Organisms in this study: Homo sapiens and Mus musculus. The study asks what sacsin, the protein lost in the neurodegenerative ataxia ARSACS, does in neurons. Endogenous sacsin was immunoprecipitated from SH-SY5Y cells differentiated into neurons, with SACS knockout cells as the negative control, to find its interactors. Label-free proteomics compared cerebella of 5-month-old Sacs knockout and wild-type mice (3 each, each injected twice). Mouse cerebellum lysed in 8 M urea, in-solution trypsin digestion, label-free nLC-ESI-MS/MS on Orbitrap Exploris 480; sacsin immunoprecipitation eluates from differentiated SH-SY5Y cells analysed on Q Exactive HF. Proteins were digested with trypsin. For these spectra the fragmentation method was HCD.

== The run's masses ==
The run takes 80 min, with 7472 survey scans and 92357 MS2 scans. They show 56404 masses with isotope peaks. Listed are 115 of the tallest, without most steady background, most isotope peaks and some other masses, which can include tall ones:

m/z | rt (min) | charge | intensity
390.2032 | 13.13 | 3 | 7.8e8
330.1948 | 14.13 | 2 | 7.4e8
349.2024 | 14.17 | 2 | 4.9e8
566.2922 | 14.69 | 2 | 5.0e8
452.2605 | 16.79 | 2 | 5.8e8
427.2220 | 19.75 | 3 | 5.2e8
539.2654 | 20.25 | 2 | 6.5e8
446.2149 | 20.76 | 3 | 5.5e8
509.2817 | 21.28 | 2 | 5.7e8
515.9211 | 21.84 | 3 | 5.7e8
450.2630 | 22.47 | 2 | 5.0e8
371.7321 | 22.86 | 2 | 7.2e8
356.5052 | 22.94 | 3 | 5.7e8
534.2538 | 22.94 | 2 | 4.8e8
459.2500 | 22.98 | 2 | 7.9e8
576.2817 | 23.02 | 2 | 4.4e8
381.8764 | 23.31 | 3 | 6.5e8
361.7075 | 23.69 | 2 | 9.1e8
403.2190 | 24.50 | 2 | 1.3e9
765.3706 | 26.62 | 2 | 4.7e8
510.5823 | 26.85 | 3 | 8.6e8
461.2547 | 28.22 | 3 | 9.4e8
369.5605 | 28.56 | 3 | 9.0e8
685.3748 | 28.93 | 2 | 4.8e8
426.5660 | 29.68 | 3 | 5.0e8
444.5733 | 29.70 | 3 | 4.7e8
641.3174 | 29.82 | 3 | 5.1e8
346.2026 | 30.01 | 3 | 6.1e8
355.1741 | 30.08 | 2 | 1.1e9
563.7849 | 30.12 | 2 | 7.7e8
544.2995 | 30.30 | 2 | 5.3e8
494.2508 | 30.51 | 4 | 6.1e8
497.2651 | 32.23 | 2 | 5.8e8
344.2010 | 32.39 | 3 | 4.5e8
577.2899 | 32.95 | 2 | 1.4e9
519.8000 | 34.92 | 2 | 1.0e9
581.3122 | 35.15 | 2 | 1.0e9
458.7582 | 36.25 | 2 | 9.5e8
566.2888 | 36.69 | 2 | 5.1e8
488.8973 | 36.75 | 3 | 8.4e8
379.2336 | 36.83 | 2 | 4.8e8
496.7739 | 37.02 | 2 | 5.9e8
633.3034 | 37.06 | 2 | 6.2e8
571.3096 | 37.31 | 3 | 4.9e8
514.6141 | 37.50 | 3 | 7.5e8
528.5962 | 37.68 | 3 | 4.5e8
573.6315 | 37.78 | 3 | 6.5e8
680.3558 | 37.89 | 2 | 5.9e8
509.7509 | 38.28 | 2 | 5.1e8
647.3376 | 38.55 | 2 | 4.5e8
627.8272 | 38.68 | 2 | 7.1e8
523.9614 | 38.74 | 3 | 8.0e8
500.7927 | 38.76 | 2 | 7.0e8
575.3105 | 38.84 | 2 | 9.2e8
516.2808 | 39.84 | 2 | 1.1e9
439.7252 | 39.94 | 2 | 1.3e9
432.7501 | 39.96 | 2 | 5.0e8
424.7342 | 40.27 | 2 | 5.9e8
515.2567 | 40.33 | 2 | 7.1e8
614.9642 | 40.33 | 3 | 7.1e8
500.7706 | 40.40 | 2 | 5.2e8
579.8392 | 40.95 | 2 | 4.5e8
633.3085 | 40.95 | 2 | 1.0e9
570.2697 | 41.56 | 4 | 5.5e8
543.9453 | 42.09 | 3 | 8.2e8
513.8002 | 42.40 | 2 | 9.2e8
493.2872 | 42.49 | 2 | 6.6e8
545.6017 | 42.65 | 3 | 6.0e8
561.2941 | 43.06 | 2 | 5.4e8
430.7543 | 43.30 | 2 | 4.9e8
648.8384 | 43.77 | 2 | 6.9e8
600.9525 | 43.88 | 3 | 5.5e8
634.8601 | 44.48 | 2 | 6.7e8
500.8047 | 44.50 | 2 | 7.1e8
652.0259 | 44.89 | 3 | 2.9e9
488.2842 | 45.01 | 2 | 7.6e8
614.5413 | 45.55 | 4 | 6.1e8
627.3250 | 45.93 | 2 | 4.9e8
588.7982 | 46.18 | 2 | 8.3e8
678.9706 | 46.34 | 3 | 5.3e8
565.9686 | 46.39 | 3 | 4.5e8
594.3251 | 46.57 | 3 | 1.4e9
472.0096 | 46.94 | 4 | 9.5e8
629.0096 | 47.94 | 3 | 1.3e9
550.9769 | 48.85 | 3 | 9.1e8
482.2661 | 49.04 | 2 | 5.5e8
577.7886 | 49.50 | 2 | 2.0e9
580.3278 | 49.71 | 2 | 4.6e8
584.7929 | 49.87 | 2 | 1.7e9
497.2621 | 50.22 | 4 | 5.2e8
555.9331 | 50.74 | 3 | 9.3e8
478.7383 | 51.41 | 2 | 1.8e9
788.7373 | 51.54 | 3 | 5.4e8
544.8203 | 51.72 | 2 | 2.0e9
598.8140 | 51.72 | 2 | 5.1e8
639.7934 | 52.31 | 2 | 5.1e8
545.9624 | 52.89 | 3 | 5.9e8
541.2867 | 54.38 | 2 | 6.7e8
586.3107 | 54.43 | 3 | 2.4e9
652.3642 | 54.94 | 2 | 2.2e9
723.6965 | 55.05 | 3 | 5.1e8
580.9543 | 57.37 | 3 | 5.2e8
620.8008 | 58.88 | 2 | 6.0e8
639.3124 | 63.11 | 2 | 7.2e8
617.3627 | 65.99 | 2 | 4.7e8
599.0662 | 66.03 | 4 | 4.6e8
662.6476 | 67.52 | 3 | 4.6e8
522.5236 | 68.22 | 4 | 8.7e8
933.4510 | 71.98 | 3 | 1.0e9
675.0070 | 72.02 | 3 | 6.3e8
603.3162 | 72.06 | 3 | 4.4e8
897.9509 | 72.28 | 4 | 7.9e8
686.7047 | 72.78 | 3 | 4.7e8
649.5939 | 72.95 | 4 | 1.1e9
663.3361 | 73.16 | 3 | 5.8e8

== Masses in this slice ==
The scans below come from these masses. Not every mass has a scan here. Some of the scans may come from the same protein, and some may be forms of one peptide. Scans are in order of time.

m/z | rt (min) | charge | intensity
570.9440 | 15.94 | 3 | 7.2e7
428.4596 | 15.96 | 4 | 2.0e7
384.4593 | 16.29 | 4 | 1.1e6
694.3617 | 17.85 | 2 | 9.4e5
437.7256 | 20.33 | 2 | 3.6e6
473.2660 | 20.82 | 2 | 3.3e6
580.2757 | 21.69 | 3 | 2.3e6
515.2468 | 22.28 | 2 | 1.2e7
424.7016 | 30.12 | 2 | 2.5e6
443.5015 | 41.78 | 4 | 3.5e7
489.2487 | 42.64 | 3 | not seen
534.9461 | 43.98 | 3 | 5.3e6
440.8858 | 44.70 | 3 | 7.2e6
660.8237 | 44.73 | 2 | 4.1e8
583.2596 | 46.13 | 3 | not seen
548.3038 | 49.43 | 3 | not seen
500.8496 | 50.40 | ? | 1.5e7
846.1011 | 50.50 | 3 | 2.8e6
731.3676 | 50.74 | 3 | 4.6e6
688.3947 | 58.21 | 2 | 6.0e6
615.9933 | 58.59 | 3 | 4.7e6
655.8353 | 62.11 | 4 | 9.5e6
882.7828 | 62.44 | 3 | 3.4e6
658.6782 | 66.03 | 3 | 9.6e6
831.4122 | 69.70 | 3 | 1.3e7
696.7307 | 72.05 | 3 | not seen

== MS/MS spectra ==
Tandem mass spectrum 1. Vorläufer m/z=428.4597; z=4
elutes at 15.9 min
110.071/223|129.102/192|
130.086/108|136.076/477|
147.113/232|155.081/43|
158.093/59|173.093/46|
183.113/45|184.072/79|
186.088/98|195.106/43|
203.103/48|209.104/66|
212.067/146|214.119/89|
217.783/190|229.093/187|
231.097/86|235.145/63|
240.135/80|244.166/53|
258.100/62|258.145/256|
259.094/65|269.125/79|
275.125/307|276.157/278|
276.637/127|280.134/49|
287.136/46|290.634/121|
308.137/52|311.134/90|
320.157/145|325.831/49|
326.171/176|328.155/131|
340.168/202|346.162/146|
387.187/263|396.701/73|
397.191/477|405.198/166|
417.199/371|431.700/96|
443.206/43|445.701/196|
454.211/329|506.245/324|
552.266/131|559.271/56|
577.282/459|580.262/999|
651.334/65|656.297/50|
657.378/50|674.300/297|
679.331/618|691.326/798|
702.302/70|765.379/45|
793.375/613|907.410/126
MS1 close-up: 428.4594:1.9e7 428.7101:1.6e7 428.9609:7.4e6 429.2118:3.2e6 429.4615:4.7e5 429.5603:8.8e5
Best match: HHAAYVNNLNATEEK (99%)
Fragment matches: 147.113 -> y1, 276.157 -> y2, 405.198 -> y3, 203.103 -> y3^2, 506.245 -> y4, 577.282 -> y5, 691.326 -> y6, 275.125 -> b2, 346.162 -> b3, 417.199 -> b4, 209.104 -> b4^2, 580.262 -> b5, 290.634 -> b5^2, 679.331 -> b6, 340.168 -> b6^2, 793.375 -> b7, 397.191 -> b7^2, 907.410 -> b8, 454.211 -> b8^2, 129.102 -> y1-H2O, 130.086 -> y1-NH3, 258.145 -> y2-H2O, 387.187 -> y3-H2O, 559.271 -> y5-H2O, 674.300 -> y6-NH3, 328.155 -> b3-H2O, 445.701 -> b8-NH3^2, 552.266 -> a5, 651.334 -> a6, 765.379 -> a7, 155.081 -> internal AT-H2O, 158.093 -> internal NA-CO, 173.093 -> internal AT, 186.088 -> internal NA, 214.119 -> internal VN, 229.093 -> internal NN, 231.097 -> internal TE, 259.094 -> internal EE, 269.125 -> internal NAT-H2O, 287.136 -> internal NAT, 443.206 -> internal HAAY, 110.071 -> imm(H), 136.076 -> imm(Y)

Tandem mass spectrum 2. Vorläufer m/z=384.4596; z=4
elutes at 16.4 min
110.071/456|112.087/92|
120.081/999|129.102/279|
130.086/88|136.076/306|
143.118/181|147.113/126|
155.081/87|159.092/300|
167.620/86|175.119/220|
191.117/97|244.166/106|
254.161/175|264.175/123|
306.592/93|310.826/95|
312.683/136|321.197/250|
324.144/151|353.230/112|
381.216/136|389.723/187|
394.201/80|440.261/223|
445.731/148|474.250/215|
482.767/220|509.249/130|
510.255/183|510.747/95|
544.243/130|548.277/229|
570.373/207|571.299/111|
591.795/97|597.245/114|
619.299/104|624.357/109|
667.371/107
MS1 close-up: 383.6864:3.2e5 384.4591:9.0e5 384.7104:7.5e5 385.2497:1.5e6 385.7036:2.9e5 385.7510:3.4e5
Best match: RPVSMWHPVRRN (99%)
Fragment matches: 321.197 -> y5^2, 389.723 -> y6^2, 482.767 -> y7^2, 548.277 -> y8^2, 591.795 -> y9^2, 254.161 -> b2, 353.230 -> b3, 440.261 -> b4, 571.299 -> b5, 624.357 -> y5-NH3, 312.683 -> y5-NH3^2, 381.216 -> y6-NH3^2, 474.250 -> y7-NH3^2, 324.144 -> internal WH, 110.071 -> imm(H), 112.087 -> imm(R-NH3), 159.092 -> imm(W)

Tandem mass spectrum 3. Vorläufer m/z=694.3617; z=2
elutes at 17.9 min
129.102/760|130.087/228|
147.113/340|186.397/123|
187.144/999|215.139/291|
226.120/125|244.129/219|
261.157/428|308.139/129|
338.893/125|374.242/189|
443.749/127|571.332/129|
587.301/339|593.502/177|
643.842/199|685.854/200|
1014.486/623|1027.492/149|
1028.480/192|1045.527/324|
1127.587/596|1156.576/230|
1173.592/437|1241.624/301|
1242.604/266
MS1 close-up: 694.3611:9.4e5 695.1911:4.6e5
Best match: TLQQEREELNK (99%)
Fragment matches: 147.113 -> y1, 261.157 -> y2, 374.242 -> y3, 1045.527 -> y8, 1173.592 -> y9, 587.301 -> y9^2, 643.842 -> y10^2, 215.139 -> b2, 1014.486 -> b8, 1127.587 -> b9, 1241.624 -> b10, 129.102 -> y1-H2O, 130.087 -> y1-NH3, 244.129 -> y2-NH3, 1156.576 -> y9-NH3, 187.144 -> a2, 685.854 -> p-NH3^2

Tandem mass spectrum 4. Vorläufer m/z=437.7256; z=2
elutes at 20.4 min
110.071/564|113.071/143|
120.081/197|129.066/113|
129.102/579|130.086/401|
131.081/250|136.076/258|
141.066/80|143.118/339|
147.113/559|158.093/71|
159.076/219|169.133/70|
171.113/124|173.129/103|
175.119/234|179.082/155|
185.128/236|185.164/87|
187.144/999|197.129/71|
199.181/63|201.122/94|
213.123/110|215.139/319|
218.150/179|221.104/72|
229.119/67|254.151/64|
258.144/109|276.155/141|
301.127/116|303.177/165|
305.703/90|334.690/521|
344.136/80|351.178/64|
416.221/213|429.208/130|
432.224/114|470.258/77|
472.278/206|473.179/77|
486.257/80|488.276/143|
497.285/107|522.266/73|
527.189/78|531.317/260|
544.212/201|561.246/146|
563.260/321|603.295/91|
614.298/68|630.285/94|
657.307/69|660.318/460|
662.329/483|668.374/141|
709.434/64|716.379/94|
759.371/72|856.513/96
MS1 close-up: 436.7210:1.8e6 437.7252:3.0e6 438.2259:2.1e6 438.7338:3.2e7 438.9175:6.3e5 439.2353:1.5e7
Best match: [Carbamyl]-YHEALAK (90%)
Fragment matches: 147.113 -> y1, 218.150 -> y2, 531.317 -> y5, 668.374 -> y6, 334.690 -> y6^2, 344.136 -> b2, 473.179 -> b3, 544.212 -> b4, 657.307 -> b5, 129.102 -> y1-H2O, 130.086 -> y1-NH3, 201.122 -> y2-NH3, 179.082 -> a1, 429.208 -> p-NH3^2, 110.071 -> imm(H), 136.076 -> imm(Y)

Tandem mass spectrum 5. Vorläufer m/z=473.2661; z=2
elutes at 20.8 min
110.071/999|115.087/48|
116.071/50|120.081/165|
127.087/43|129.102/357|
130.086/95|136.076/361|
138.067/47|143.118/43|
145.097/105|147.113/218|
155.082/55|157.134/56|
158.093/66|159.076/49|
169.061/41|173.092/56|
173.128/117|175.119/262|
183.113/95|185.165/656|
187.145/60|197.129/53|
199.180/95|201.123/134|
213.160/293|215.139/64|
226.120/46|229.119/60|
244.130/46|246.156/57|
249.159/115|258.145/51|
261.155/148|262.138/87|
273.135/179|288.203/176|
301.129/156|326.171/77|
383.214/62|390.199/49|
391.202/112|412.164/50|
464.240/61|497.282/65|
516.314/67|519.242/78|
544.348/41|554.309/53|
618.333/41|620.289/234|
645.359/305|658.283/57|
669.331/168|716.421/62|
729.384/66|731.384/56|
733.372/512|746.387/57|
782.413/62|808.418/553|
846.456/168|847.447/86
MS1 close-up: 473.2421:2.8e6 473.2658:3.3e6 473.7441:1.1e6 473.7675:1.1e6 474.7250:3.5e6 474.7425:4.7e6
Best match: VLLTEENK (99%)
Fragment matches: 147.113 -> y1, 261.155 -> y2, 390.199 -> y3, 519.242 -> y4, 620.289 -> y5, 733.372 -> y6, 846.456 -> y7, 213.160 -> b2, 129.102 -> y1-H2O, 130.086 -> y1-NH3, 244.130 -> y2-NH3, 185.165 -> a2

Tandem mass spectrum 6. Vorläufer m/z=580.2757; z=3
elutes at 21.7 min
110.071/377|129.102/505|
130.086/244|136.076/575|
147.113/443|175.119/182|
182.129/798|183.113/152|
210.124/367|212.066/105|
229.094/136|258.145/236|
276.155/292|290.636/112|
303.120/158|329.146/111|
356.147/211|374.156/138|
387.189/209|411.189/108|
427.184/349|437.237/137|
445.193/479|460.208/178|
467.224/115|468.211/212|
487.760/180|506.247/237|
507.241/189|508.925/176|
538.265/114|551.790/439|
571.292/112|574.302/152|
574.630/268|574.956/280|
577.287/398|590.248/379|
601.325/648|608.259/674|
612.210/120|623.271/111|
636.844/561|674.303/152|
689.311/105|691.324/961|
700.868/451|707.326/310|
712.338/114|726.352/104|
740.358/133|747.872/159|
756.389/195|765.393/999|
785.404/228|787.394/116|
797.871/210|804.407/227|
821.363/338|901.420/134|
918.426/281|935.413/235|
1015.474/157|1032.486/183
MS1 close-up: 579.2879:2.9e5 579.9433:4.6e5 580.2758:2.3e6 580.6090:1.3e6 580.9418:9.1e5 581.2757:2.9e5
Against scan 1, this peptide measures about 28.00 Da heavier. Shared peaks include scan 1's y1, y2, y4, y5 and y6. Shifted by that mass: that scan's b2 to 303.120, b3 to 374.156, b4 to 445.193, b5 to 608.259, b6 to 707.326.
Best match: [Formyl]-HHAAYVNNLNATEEK (80%)
Fragment matches: 147.113 -> y1, 276.155 -> y2, 506.247 -> y4, 577.287 -> y5, 691.324 -> y6, 804.407 -> y7, 1032.486 -> y9, 787.394 -> y14^2, 303.120 -> b2, 374.156 -> b3, 445.193 -> b4, 608.259 -> b5, 707.326 -> b6, 821.363 -> b7, 411.189 -> b7^2, 935.413 -> b8, 468.211 -> b8^2, 129.102 -> y1-H2O, 130.086 -> y1-NH3, 258.145 -> y2-H2O, 387.189 -> y3-H2O, 674.303 -> y6-NH3, 901.420 -> y8-NH3, 1015.474 -> y9-NH3, 356.147 -> b3-H2O, 427.184 -> b4-H2O, 590.248 -> b5-H2O, 689.311 -> b6-H2O, 229.094 -> internal NN, 110.071 -> imm(H), 136.076 -> imm(Y)

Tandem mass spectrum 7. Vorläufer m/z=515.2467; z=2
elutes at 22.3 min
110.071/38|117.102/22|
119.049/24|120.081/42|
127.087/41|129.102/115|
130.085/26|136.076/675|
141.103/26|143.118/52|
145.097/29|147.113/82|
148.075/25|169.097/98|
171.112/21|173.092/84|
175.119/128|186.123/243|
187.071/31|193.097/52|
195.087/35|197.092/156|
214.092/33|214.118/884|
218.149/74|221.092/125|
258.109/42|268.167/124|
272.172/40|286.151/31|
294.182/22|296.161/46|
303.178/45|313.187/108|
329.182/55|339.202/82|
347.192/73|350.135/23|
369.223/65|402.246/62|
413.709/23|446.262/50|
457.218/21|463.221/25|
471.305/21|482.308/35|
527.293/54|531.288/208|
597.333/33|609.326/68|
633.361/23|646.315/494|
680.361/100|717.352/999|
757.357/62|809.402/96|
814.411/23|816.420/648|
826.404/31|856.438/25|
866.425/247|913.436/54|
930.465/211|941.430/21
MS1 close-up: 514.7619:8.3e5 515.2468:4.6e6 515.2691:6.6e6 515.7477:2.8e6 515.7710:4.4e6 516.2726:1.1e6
Best match: YGEAYVEAK (99%)
Fragment matches: 147.113 -> y1, 218.149 -> y2, 347.192 -> y3, 446.262 -> y4, 609.326 -> y5, 680.361 -> y6, 809.402 -> y7, 866.425 -> y8, 221.092 -> b2, 350.135 -> b3, 129.102 -> y1-H2O, 130.085 -> y1-NH3, 329.182 -> y3-H2O, 296.161 -> y5-H2O^2, 193.097 -> a2, 258.109 -> internal GEA, 463.221 -> internal EAYV, 136.076 -> imm(Y)
Looks chimeric with: TAVC[Carbamidomethyl]DIPPR (2+, m/z 514.76): 173.092 -> b2, 175.119 -> y1, 272.172 -> y2, 369.223 -> y3, 482.308 -> y4, 597.333 -> y5, 757.357 -> b7, 856.438 -> y7

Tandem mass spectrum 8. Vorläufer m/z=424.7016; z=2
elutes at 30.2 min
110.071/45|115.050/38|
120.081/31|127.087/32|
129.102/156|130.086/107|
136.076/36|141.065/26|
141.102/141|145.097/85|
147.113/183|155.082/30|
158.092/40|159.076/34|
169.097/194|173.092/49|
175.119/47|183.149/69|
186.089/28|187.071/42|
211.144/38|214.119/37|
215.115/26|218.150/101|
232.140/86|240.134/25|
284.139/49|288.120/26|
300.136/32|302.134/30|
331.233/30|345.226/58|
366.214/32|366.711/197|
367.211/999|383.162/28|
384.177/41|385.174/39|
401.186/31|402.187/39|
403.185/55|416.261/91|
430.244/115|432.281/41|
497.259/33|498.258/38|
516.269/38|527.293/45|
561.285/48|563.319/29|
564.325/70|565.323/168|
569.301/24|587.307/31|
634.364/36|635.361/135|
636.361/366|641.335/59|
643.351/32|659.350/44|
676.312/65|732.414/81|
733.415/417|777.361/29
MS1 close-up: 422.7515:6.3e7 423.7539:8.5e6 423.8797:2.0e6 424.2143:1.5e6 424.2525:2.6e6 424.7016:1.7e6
Best match: ATDMPWK (90%)
Fragment matches: 147.113 -> y1, 430.244 -> y3, 561.285 -> y4, 676.312 -> y5, 777.361 -> y6, 173.092 -> b2, 288.120 -> b3, 129.102 -> y1-H2O, 130.086 -> y1-NH3, 155.082 -> b2-H2O, 145.097 -> a2

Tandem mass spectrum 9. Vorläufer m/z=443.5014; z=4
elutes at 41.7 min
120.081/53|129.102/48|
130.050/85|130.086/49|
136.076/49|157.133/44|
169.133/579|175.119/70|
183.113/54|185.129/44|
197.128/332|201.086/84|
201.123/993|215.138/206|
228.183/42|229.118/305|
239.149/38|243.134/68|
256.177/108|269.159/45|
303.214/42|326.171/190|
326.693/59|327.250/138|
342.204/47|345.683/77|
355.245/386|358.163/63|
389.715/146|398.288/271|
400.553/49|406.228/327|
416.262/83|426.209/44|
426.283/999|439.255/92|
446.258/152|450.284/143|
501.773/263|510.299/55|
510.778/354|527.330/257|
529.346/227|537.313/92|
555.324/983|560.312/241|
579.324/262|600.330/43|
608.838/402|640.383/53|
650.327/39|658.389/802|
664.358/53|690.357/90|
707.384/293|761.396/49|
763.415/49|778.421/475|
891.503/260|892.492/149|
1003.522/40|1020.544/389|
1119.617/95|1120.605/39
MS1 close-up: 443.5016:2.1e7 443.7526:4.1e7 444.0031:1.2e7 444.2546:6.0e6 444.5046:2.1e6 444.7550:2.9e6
Best match: RVVAEPVELAQEFRK (99%)
Fragment matches: 303.214 -> y2, 450.284 -> y3, 579.324 -> y4, 707.384 -> y5, 778.421 -> y6, 389.715 -> y6^2, 891.503 -> y7, 446.258 -> y7^2, 1020.544 -> y8, 510.778 -> y8^2, 1119.617 -> y9, 560.312 -> y9^2, 608.838 -> y10^2, 406.228 -> y10^3, 256.177 -> b2, 355.245 -> b3, 426.283 -> b4, 555.324 -> b5, 326.693 -> b6^2, 129.102 -> y1-H2O, 130.086 -> y1-NH3, 690.357 -> y5-NH3, 345.683 -> y5-NH3^2, 761.396 -> y6-NH3, 1003.522 -> y8-NH3, 501.773 -> y8-H2O^2, 600.330 -> y10-NH3^2, 664.358 -> y11-H2O^2, 239.149 -> b2-NH3, 120.081 -> b2-NH3^2, 537.313 -> b5-H2O, 269.159 -> b5-H2O^2, 228.183 -> a2, 327.250 -> a3, 398.288 -> a4, 527.330 -> a5, 157.133 -> internal LA-CO, 169.133 -> internal PV-CO, 185.129 -> internal LA, 197.128 -> internal PV, 201.086 -> internal AE, 201.123 -> internal VE-CO, 215.138 -> internal EL-CO, 229.118 -> internal VE, 243.134 -> internal EL, 326.171 -> internal EPV, 342.204 -> internal VEL, 439.255 -> internal PVEL

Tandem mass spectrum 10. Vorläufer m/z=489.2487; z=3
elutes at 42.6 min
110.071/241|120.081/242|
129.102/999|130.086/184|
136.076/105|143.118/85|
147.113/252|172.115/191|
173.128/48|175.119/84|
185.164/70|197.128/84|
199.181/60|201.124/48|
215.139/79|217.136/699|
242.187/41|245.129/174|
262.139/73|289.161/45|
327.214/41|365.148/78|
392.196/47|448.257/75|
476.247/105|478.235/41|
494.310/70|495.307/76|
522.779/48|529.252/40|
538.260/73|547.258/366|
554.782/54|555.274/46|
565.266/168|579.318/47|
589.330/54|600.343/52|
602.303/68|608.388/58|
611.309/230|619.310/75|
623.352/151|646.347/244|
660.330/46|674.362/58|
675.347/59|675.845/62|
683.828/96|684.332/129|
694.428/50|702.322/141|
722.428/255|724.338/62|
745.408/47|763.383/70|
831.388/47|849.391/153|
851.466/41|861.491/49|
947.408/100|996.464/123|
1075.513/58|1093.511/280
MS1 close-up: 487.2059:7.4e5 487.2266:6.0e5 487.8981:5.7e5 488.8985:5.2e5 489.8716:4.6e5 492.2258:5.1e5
Best match: MIKPFFHSLCDK (99%)
Fragment matches: 147.113 -> y1, 262.139 -> y2, 365.148 -> y3, 478.235 -> y4, 565.266 -> y5, 702.322 -> y6, 849.391 -> y7, 996.464 -> y8, 1093.511 -> y9, 547.258 -> y9^2, 611.309 -> y10^2, 245.129 -> b2, 129.102 -> y1-H2O, 130.086 -> y1-NH3, 831.388 -> y7-H2O, 1075.513 -> y9-H2O, 538.260 -> y9-H2O^2, 602.303 -> y10-H2O^2, 217.136 -> a2, 173.128 -> internal SL-CO, 201.124 -> internal SL, 242.187 -> internal IK, 392.196 -> internal PFF, 529.252 -> internal PFFH, 110.071 -> imm(H), 120.081 -> imm(F)

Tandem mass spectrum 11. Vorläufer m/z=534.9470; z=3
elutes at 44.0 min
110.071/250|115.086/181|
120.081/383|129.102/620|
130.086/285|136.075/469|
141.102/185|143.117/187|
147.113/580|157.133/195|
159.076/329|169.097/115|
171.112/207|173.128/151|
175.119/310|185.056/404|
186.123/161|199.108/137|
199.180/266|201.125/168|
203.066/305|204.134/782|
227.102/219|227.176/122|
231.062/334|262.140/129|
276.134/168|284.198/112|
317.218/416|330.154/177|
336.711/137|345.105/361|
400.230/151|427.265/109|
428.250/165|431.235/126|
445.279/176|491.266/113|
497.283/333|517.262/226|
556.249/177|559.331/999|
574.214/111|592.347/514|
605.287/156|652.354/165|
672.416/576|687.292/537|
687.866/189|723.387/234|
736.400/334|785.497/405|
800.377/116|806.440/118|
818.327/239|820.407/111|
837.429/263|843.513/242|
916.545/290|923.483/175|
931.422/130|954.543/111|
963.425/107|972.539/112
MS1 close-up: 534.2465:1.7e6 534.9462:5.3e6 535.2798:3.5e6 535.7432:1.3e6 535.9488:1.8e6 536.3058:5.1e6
Best match: MPAC[Carbamidomethyl]NIMLLGAQRK (99%)
Fragment matches: 147.113 -> y1, 559.331 -> y5, 672.416 -> y6, 336.711 -> y6^2, 785.497 -> y7, 916.545 -> y8, 652.354 -> y11^2, 687.866 -> y12^2, 736.400 -> y13^2, 491.266 -> y13^3, 574.214 -> b5, 687.292 -> b6, 818.327 -> b7, 931.422 -> b8, 129.102 -> y1-H2O, 130.086 -> y1-NH3, 284.198 -> internal LLG

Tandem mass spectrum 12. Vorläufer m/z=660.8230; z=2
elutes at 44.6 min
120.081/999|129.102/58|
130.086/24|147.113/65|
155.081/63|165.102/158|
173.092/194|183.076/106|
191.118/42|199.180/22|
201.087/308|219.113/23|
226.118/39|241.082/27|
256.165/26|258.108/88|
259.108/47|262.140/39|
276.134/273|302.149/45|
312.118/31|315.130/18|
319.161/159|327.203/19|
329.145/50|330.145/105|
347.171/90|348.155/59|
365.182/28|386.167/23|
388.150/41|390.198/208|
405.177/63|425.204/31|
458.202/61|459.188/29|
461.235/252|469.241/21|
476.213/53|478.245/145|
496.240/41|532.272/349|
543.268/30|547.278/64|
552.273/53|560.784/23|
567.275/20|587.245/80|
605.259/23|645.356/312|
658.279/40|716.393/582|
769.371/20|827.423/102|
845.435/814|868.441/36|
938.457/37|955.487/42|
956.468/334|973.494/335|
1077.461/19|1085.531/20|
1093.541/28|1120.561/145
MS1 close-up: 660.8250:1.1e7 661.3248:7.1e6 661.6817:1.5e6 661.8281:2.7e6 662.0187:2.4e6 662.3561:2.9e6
Best match: EAFQEALAAAGDK (99%)
Fragment matches: 147.113 -> y1, 262.140 -> y2, 319.161 -> y3, 390.198 -> y4, 461.235 -> y5, 532.272 -> y6, 645.356 -> y7, 716.393 -> y8, 845.435 -> y9, 973.494 -> y10, 1120.561 -> y11, 560.784 -> y11^2, 201.087 -> b2, 348.155 -> b3, 476.213 -> b4, 605.259 -> b5, 129.102 -> y1-H2O, 130.086 -> y1-NH3, 827.423 -> y9-H2O, 955.487 -> y10-H2O, 956.468 -> y10-NH3, 478.245 -> y10-H2O^2, 552.273 -> y11-NH3^2, 183.076 -> b2-H2O, 330.145 -> b3-H2O, 458.202 -> b4-H2O, 459.188 -> b4-NH3, 587.245 -> b5-H2O, 658.279 -> b6-H2O, 173.092 -> a2, 191.118 -> internal AF-CO, 219.113 -> internal AF, 256.165 -> internal ALA, 258.108 -> internal QE, 276.134 -> internal FQ, 315.130 -> internal AAGD, 327.203 -> internal ALAA, 329.145 -> internal QEA, 347.171 -> internal AFQ, 405.177 -> internal FQE, 120.081 -> imm(F)

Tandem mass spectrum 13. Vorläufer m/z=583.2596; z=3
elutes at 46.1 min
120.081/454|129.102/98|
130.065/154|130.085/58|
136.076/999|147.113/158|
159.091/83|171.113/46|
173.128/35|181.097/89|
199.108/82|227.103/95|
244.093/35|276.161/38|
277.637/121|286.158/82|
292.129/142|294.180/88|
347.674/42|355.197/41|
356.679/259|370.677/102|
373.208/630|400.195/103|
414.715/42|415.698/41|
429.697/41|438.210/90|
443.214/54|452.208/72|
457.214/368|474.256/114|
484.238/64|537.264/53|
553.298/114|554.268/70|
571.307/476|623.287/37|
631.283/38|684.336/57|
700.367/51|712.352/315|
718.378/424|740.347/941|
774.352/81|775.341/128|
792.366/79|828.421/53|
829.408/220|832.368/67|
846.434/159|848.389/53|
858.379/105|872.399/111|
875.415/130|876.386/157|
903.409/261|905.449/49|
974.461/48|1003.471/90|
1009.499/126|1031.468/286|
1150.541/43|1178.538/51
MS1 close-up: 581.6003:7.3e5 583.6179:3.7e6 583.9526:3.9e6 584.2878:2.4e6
Best match: LDRDMSGTMGFNEFK (90%)
Fragment matches: 147.113 -> y1, 294.180 -> y2, 537.264 -> y4, 684.336 -> y5, 872.399 -> y7, 631.283 -> b5, 775.341 -> b7, 876.386 -> b8, 129.102 -> y1-H2O, 130.085 -> y1-NH3, 858.379 -> b8-H2O, 429.697 -> b8-H2O^2, 848.389 -> a8, 120.081 -> imm(F)

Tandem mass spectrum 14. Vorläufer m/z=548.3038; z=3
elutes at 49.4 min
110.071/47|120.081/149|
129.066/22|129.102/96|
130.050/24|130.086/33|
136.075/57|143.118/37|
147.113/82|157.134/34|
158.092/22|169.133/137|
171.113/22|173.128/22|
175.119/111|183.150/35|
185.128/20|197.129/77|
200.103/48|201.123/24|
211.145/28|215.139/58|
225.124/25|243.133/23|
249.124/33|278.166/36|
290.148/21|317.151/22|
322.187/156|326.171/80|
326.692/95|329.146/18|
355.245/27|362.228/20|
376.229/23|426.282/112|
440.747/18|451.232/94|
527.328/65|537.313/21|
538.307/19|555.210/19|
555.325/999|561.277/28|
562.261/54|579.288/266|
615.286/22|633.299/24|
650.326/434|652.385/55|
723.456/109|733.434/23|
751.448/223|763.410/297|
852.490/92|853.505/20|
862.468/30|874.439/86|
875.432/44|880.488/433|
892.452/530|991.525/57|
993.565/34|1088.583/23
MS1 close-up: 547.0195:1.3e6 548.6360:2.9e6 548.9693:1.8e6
Against scan 9, this peptide measures about 128.09 Da lighter. Shared peaks include that scan's b3, b4, b5 and b6^2. Shifted by that mass: scan 9's y4 to 451.232 (y3 here), y5 to 579.288 (y4 here), y6 to 650.326 (y5 here), y7 to 763.410 (y6 here), y8 to 892.452 (y7 here).
Best match: RVVAEPVELAQEFR (99%)
Fragment matches: 175.119 -> y1, 322.187 -> y2, 451.232 -> y3, 579.288 -> y4, 290.148 -> y4^2, 650.326 -> y5, 763.410 -> y6, 892.452 -> y7, 991.525 -> y8, 1088.583 -> y9, 355.245 -> b3, 426.282 -> b4, 555.325 -> b5, 278.166 -> b5^2, 326.692 -> b6^2, 751.448 -> b7, 376.229 -> b7^2, 880.488 -> b8, 440.747 -> b8^2, 993.565 -> b9, 158.092 -> y1-NH3, 561.277 -> y4-H2O, 562.261 -> y4-NH3, 633.299 -> y5-NH3, 317.151 -> y5-NH3^2, 874.439 -> y7-H2O, 875.432 -> y7-NH3, 120.081 -> b2-NH3^2, 537.313 -> b5-H2O, 733.434 -> b7-H2O, 527.328 -> a5, 723.456 -> a7, 852.490 -> a8, 143.118 -> internal VA-CO, 157.134 -> internal LA-CO, 169.133 -> internal PV-CO, 171.113 -> internal VA, 185.128 -> internal LA, 197.129 -> internal PV, 200.103 -> internal AQ, 215.139 -> internal EL-CO, 225.124 -> internal EL-H2O, 243.133 -> internal EL, 326.171 -> internal EPV, 329.146 -> internal AQE

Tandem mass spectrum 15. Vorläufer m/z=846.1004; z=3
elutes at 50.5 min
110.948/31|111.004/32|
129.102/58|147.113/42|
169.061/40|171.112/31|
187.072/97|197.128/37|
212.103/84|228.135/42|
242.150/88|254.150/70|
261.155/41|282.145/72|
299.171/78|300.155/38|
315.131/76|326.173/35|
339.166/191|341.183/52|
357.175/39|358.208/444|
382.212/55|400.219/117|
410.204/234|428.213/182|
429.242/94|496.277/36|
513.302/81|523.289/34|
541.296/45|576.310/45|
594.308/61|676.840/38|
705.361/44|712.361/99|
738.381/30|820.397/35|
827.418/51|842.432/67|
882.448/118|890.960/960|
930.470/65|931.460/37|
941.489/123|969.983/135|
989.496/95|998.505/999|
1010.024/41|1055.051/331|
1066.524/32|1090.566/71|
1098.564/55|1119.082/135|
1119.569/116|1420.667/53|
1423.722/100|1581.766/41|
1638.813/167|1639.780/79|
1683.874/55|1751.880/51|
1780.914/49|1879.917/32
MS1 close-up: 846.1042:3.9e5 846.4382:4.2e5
Best match: EGIGAIGGTPPAFNRPAPGAEFAPNK (99%)
Fragment matches: 147.113 -> y1, 261.155 -> y2, 358.208 -> y3, 429.242 -> y4, 576.310 -> y5, 705.361 -> y6, 930.470 -> y9, 1098.564 -> y11, 1683.874 -> y16, 842.432 -> y16^2, 1780.914 -> y17, 890.960 -> y17^2, 941.489 -> y18^2, 969.983 -> y19^2, 998.505 -> y20^2, 1055.051 -> y21^2, 1090.566 -> y22^2, 1119.082 -> y23^2, 187.072 -> b2, 300.155 -> b3, 357.175 -> b4, 428.213 -> b5, 541.296 -> b6, 129.102 -> y1-H2O, 341.183 -> y3-NH3, 882.448 -> y17-NH3^2, 989.496 -> y20-H2O^2, 169.061 -> b2-H2O, 282.145 -> b3-H2O, 339.166 -> b4-H2O, 410.204 -> b5-H2O, 523.289 -> b6-H2O, 738.381 -> b9-H2O, 400.219 -> a5, 513.302 -> a6, 171.112 -> internal GI, 212.103 -> internal PN, 228.135 -> internal GIG, 242.150 -> internal IGA, 299.171 -> internal GIGA

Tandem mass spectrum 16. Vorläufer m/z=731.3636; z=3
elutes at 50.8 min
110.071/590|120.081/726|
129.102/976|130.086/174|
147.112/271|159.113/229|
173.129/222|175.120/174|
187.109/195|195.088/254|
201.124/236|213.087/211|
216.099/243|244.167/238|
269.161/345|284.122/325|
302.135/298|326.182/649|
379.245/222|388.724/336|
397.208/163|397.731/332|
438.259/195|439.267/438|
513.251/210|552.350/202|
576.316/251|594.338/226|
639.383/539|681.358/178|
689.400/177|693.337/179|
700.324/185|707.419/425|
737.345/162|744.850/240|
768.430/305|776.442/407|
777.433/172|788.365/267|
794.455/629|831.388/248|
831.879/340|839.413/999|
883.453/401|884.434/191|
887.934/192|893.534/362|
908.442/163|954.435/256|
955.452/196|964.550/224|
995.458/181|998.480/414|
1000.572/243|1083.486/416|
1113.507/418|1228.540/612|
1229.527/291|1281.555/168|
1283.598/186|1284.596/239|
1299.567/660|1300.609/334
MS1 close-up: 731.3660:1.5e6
Best match: KHISQISVADDDDESLLGHL (99%)
Fragment matches: 269.161 -> y2, 326.182 -> y3, 439.267 -> y4, 552.350 -> y5, 639.383 -> y6, 768.430 -> y7, 883.453 -> y8, 998.480 -> y9, 1113.507 -> y10, 1228.540 -> y11, 1299.567 -> y12, 379.245 -> b3, 594.338 -> b5, 707.419 -> b6, 794.455 -> b7, 397.731 -> b7^2, 893.534 -> b8, 964.550 -> b9, 1281.555 -> y12-H2O, 955.452 -> y18-NH3^2, 689.400 -> b6-H2O, 776.442 -> b7-H2O, 777.433 -> b7-NH3, 388.724 -> b7-H2O^2, 438.259 -> b8-H2O^2, 159.113 -> internal SV-CO, 173.129 -> internal IS-CO, 187.109 -> internal SV, 195.088 -> internal GH, 201.124 -> internal IS, 216.099 -> internal SQ, 110.071 -> imm(H)

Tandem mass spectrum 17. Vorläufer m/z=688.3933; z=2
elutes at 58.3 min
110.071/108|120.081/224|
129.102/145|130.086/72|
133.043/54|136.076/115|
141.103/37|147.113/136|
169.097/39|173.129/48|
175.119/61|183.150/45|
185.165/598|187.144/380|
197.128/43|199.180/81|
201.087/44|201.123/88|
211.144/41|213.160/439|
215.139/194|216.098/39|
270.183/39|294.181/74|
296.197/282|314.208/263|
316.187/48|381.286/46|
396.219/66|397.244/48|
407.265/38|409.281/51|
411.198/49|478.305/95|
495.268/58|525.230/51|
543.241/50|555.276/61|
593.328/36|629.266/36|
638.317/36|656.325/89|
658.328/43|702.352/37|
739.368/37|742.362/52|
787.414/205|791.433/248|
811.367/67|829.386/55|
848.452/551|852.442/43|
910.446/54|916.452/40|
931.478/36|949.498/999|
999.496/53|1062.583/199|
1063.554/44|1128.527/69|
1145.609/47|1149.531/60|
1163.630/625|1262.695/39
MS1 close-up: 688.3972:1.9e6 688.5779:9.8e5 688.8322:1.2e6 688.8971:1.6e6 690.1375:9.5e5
Best match: IVTITGPTDAIFK (99%)
Fragment matches: 147.113 -> y1, 294.181 -> y2, 407.265 -> y3, 478.305 -> y4, 593.328 -> y5, 791.433 -> y7, 396.219 -> y7^2, 848.452 -> y8, 949.498 -> y9, 1062.583 -> y10, 1163.630 -> y11, 1262.695 -> y12, 213.160 -> b2, 314.208 -> b3, 129.102 -> y1-H2O, 130.086 -> y1-NH3, 296.197 -> b3-H2O, 409.281 -> b4-H2O, 185.165 -> a2, 173.129 -> internal VT-CO, 187.144 -> internal TI-CO, 197.128 -> internal TI-H2O, 201.123 -> internal VT, 215.139 -> internal TI, 316.187 -> internal TIT, 120.081 -> imm(F)
Looks chimeric with: AYHEQLSVAEITNAC[Carbamidomethyl]FEPANQMVK (4+, m/z 688.33): 629.266 -> b5, 787.414 -> y7, 829.386 -> b7, 916.452 -> y8, 999.496 -> b9, 1128.527 -> b10

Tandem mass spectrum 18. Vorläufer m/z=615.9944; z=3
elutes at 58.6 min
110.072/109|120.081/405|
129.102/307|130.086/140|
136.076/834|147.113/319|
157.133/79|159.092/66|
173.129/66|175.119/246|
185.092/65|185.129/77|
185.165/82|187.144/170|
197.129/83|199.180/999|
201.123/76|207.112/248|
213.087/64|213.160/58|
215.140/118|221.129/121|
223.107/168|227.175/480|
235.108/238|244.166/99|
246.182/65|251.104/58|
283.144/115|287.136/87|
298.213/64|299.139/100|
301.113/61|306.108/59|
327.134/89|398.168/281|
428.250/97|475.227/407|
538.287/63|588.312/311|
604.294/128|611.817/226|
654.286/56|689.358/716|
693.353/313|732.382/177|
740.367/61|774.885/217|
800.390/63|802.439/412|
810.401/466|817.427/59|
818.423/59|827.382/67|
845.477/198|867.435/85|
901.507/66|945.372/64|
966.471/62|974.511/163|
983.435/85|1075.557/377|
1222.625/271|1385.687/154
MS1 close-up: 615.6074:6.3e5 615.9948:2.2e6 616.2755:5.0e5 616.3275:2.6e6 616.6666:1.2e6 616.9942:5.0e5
Best match: LLAYYFTELKDDQVK (99%)
Fragment matches: 147.113 -> y1, 246.182 -> y2, 604.294 -> y5, 732.382 -> y6, 845.477 -> y7, 974.511 -> y8, 1075.557 -> y9, 538.287 -> y9^2, 1222.625 -> y10, 611.817 -> y10^2, 1385.687 -> y11, 693.353 -> y11^2, 774.885 -> y12^2, 810.401 -> y13^2, 227.175 -> b2, 298.213 -> b3, 129.102 -> y1-H2O, 130.086 -> y1-NH3, 199.180 -> a2, 157.133 -> internal LA-CO, 185.129 -> internal LA, 207.112 -> internal AY-CO, 235.108 -> internal AY, 299.139 -> internal YY-CO, 327.134 -> internal YY, 398.168 -> internal AYY, 120.081 -> imm(F), 136.076 -> imm(Y)

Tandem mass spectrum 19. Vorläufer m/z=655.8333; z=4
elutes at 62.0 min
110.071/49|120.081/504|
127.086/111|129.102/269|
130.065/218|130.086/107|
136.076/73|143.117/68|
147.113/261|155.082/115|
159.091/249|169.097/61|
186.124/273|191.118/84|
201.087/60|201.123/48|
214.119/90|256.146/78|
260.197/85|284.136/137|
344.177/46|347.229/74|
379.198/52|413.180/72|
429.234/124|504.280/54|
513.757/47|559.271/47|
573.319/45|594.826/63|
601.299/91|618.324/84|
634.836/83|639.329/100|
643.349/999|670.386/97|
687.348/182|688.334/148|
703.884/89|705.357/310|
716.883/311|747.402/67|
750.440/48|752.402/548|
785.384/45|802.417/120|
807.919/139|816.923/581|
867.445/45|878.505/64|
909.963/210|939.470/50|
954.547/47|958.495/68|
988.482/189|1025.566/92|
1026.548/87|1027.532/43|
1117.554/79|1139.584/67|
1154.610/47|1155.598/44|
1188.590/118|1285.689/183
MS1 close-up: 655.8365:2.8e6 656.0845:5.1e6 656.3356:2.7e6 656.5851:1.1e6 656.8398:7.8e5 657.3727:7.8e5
Best match: KFDLNSPWEAFPAYRQPPESLK (99%)
Fragment matches: 147.113 -> y1, 260.197 -> y2, 347.229 -> y3, 573.319 -> y5, 670.386 -> y6, 954.547 -> y8, 594.826 -> y10^2, 1285.689 -> y11, 643.349 -> y11^2, 429.234 -> y11^3, 716.883 -> y12^2, 752.402 -> y13^2, 816.923 -> y14^2, 909.963 -> y15^2, 958.495 -> y16^2, 639.329 -> y16^3, 504.280 -> b4, 618.324 -> b5, 705.357 -> b6, 802.417 -> b7, 988.482 -> b8, 559.271 -> b9^2, 129.102 -> y1-H2O, 130.086 -> y1-NH3, 634.836 -> y11-NH3^2, 807.919 -> y14-H2O^2, 601.299 -> b5-NH3, 687.348 -> b6-H2O, 688.334 -> b6-NH3, 344.177 -> b6-H2O^2, 785.384 -> b7-NH3, 169.097 -> internal PA, 201.087 -> internal EA, 201.123 -> internal SL, 413.180 -> internal PWE, 120.081 -> imm(F), 136.076 -> imm(Y), 159.091 -> imm(W)

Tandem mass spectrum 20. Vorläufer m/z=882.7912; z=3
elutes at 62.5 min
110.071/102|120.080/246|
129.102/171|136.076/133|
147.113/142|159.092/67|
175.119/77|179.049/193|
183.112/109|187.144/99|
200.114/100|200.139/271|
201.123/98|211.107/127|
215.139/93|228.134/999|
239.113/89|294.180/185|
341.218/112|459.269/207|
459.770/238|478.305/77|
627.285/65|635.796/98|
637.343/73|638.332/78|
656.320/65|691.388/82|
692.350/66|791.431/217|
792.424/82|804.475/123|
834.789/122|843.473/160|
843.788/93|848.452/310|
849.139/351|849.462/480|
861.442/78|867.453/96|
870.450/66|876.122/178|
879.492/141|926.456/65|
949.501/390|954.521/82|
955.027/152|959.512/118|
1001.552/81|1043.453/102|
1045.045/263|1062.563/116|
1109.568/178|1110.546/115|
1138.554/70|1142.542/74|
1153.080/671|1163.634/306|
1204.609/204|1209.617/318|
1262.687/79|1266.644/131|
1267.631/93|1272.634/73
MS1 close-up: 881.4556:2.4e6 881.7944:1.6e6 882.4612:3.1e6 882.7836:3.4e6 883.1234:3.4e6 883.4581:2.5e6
Best match: INISEGNC[Carbamidomethyl]PERIVTITGPTDAIFK at M+1 (99%)
Fragment matches: 147.113 -> y1, 294.180 -> y2, 478.305 -> y4, 791.431 -> y7, 848.452 -> y8, 949.501 -> y9, 1163.634 -> y11, 1262.687 -> y12, 879.492 -> y16^2, 959.512 -> y17^2, 1045.045 -> y19^2, 1109.568 -> y20^2, 1153.080 -> y21^2, 1209.617 -> y22^2, 1266.644 -> y23^2, 228.134 -> b2, 341.218 -> b3, 635.796 -> b11^2, 692.350 -> b12^2, 129.102 -> y1-H2O, 211.107 -> b2-NH3, 627.285 -> b11-NH3^2, 200.139 -> a2, 183.112 -> internal IS-H2O, 187.144 -> internal TI-CO, 201.123 -> internal IS, 215.139 -> internal TI, 120.080 -> imm(F), 849.462 -> y8 13C

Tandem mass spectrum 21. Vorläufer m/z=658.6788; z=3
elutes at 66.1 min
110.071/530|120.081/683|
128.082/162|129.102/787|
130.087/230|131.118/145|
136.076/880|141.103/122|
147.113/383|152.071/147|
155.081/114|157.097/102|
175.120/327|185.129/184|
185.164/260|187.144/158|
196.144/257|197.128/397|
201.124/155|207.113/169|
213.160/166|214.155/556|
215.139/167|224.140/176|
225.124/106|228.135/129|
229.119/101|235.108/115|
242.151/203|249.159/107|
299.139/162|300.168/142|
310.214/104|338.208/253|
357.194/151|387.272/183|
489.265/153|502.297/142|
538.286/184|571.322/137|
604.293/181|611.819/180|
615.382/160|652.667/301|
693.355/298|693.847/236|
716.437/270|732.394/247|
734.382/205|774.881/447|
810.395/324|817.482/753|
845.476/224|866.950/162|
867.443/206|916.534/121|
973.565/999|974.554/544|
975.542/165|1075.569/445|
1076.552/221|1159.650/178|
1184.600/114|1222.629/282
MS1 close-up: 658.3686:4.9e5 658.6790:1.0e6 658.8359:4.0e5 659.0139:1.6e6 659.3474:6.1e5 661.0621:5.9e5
Against scan 18, this peptide measures about 128.05 Da heavier. The peaks in common include that scan's y7, y9, y9^2, y10, y10^2, y11^2, y12^2 and y13^2.
Best match: QLLAYYFTELKDDQVK (99%)
Fragment matches: 147.113 -> y1, 489.265 -> y4, 604.293 -> y5, 732.394 -> y6, 845.476 -> y7, 1075.569 -> y9, 538.286 -> y9^2, 1222.629 -> y10, 611.819 -> y10^2, 693.355 -> y11^2, 774.881 -> y12^2, 810.395 -> y13^2, 866.950 -> y14^2, 242.151 -> b2, 129.102 -> y1-H2O, 130.087 -> y1-NH3, 224.140 -> b2-H2O, 225.124 -> b2-NH3, 338.208 -> b3-NH3, 571.322 -> b5-H2O, 734.382 -> b6-H2O, 214.155 -> a2, 652.667 -> p-H2O^3, 185.129 -> internal LA, 207.113 -> internal AY-CO, 228.135 -> internal QV, 235.108 -> internal AY, 120.081 -> imm(F), 136.076 -> imm(Y)

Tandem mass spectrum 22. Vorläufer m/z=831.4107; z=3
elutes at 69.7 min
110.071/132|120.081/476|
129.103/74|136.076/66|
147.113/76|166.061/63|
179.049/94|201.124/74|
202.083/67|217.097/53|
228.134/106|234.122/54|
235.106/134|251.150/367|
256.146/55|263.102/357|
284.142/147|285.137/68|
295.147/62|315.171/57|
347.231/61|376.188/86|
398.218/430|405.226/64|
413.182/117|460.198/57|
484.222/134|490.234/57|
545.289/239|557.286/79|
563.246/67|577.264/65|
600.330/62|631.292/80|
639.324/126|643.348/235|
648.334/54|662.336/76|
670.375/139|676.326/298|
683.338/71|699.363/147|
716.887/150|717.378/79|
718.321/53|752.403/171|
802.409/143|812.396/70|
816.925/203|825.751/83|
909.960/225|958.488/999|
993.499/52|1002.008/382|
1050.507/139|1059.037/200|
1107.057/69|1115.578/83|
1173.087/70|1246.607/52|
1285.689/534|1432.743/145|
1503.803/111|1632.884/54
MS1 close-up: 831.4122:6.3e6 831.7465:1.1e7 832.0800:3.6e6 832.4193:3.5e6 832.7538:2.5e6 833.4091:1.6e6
Relative to scan 19, the neutral mass is about 128.09 Da lighter. The peaks in common include scan 19's y6, y11, y11^2, y12^2, y13^2, y14^2, y15^2 and y16^2. Moved by the same mass: scan 19's b4 to 376.188 (b3 here), b5 to 490.234 (b4 here), b6 to 577.264 (b5 here).
Best match: FDLNSPWEAFPAYRQPPESLK (99%)
Fragment matches: 147.113 -> y1, 347.231 -> y3, 670.375 -> y6, 1285.689 -> y11, 643.348 -> y11^2, 1432.743 -> y12, 716.887 -> y12^2, 1503.803 -> y13, 752.403 -> y13^2, 816.925 -> y14^2, 909.960 -> y15^2, 958.488 -> y16^2, 1002.008 -> y17^2, 1059.037 -> y18^2, 1115.578 -> y19^2, 1173.087 -> y20^2, 263.102 -> b2, 376.188 -> b3, 490.234 -> b4, 577.264 -> b5, 129.103 -> y1-H2O, 993.499 -> y17-NH3^2, 1050.507 -> y18-NH3^2, 1107.057 -> y19-NH3^2, 235.106 -> a2, 825.751 -> p-NH3^3, 201.124 -> internal SL, 202.083 -> internal NS, 228.134 -> internal LN, 256.146 -> internal PW-CO, 284.142 -> internal PW, 413.182 -> internal PWE, 484.222 -> internal PWEA, 545.289 -> internal YRQP, 631.292 -> internal PWEAF, 120.081 -> imm(F), 136.076 -> imm(Y)

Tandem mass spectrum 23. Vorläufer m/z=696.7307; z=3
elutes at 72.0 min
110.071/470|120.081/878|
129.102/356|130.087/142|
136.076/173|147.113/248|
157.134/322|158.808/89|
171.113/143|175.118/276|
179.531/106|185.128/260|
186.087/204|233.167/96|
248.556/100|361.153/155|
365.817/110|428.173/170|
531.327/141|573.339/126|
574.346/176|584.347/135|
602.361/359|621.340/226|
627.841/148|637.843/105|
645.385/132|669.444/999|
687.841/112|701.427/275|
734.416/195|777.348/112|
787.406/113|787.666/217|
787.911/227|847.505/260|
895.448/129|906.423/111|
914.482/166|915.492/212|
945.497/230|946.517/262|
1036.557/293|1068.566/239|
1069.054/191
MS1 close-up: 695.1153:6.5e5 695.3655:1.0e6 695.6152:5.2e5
Best match: IHQIELIPSDQLVAVISGR (90%)
Fragment matches: 175.118 -> y1, 531.327 -> y5, 602.361 -> y6, 701.427 -> y7, 621.340 -> b5, 734.416 -> b6, 847.505 -> b7, 637.843 -> b11^2, 584.347 -> y6-H2O, 110.071 -> imm(H)

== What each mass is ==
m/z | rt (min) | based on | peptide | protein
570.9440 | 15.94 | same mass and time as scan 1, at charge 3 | HHAAYVNNLNATEEK | Sod2
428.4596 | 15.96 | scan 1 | HHAAYVNNLNATEEK | Sod2
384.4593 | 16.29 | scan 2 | RPVSMWHPVRRN | Syt12
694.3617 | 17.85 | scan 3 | TLQQEREELNK | Cdc42bpa
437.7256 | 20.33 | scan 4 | [Carbamyl]-YHEALAK | Sod2
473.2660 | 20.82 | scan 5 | VLLTEENK | Cdc42bpa
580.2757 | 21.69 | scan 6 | [Formyl]-HHAAYVNNLNATEEK (uncertain) | Sod2, if the peptide is right
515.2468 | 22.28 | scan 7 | YGEAYVEAK | Syt12
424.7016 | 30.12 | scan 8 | ATDMPWK | Cdc42bpa
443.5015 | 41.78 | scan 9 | RVVAEPVELAQEFRK | Ndufs3
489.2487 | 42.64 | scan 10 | MIKPFFHSLCDK | Txn
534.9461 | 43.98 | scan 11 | MPAC[Carbamidomethyl]NIMLLGAQRK | Prpf31
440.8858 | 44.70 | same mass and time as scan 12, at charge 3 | EAFQEALAAAGDK | Txn
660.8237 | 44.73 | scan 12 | EAFQEALAAAGDK | Txn
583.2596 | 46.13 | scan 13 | LDRDMSGTMGFNEFK | Sri
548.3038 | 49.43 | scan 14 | RVVAEPVELAQEFR | Ndufs3
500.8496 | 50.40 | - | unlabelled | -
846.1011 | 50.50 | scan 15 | EGIGAIGGTPPAFNRPAPGAEFAPNK | Nono
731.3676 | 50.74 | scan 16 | KHISQISVADDDDESLLGHL | Hint1
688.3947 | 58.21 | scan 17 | IVTITGPTDAIFK | Pcbp3
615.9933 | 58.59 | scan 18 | LLAYYFTELKDDQVK | Hk1 (or a close relative)
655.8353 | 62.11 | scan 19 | KFDLNSPWEAFPAYRQPPESLK | Ndufs3
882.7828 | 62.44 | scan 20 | INISEGNC[Carbamidomethyl]PERIVTITGPTDAIFK at M+1 | Pcbp3
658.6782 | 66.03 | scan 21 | QLLAYYFTELKDDQVK | Hk1 (or a close relative)
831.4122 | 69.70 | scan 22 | FDLNSPWEAFPAYRQPPESLK | Ndufs3
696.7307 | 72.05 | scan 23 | IHQIELIPSDQLVAVISGR | Cdc42bpa

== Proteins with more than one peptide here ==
- Scans 1 and 4: 2 peptides of Superoxide dismutase [Mn], mitochondrial (Sod2, P09671). These scans cover residues 54-75 of its 222 residues. Scan 6 may belong here too.
- Scans 2 and 7: 2 peptides of Synaptotagmin-12 (Syt12, Q920N7). These scans cover residues 66-74 and 410-421 of its 421 residues.
- Scans 3, 5, 8 and 23: 4 peptides of Serine/threonine-protein kinase MRCK alpha (Cdc42bpa, Q3UU96). These scans cover residues 539-549, 770-777, 861-867 and 1255-1273 of its 1719 residues.
- Scans 9, 14, 19 and 22: 4 peptides of NADH dehydrogenase [ubiquinone] iron-sulfur protein 3, mitochondrial (Ndufs3, Q9DCT2). These scans cover residues 217-252 of its 263 residues.
- Scans 10 and 12: 2 peptides of Thioredoxin (Txn, P10639). These scans cover residues 9-21 and 37-48 of its 105 residues.
- Scans 17 and 20: 2 peptides of Poly(rC)-binding protein 3 (Pcbp3, P57722). These scans cover residues 79-102 of its 371 residues.
- Scans 18 and 21: 2 peptides of Isoform HK1 of Hexokinase-1 (Hk1, P17710-3). These scans cover residues 5-20 of its 918 residues. Each could also come from a close relative.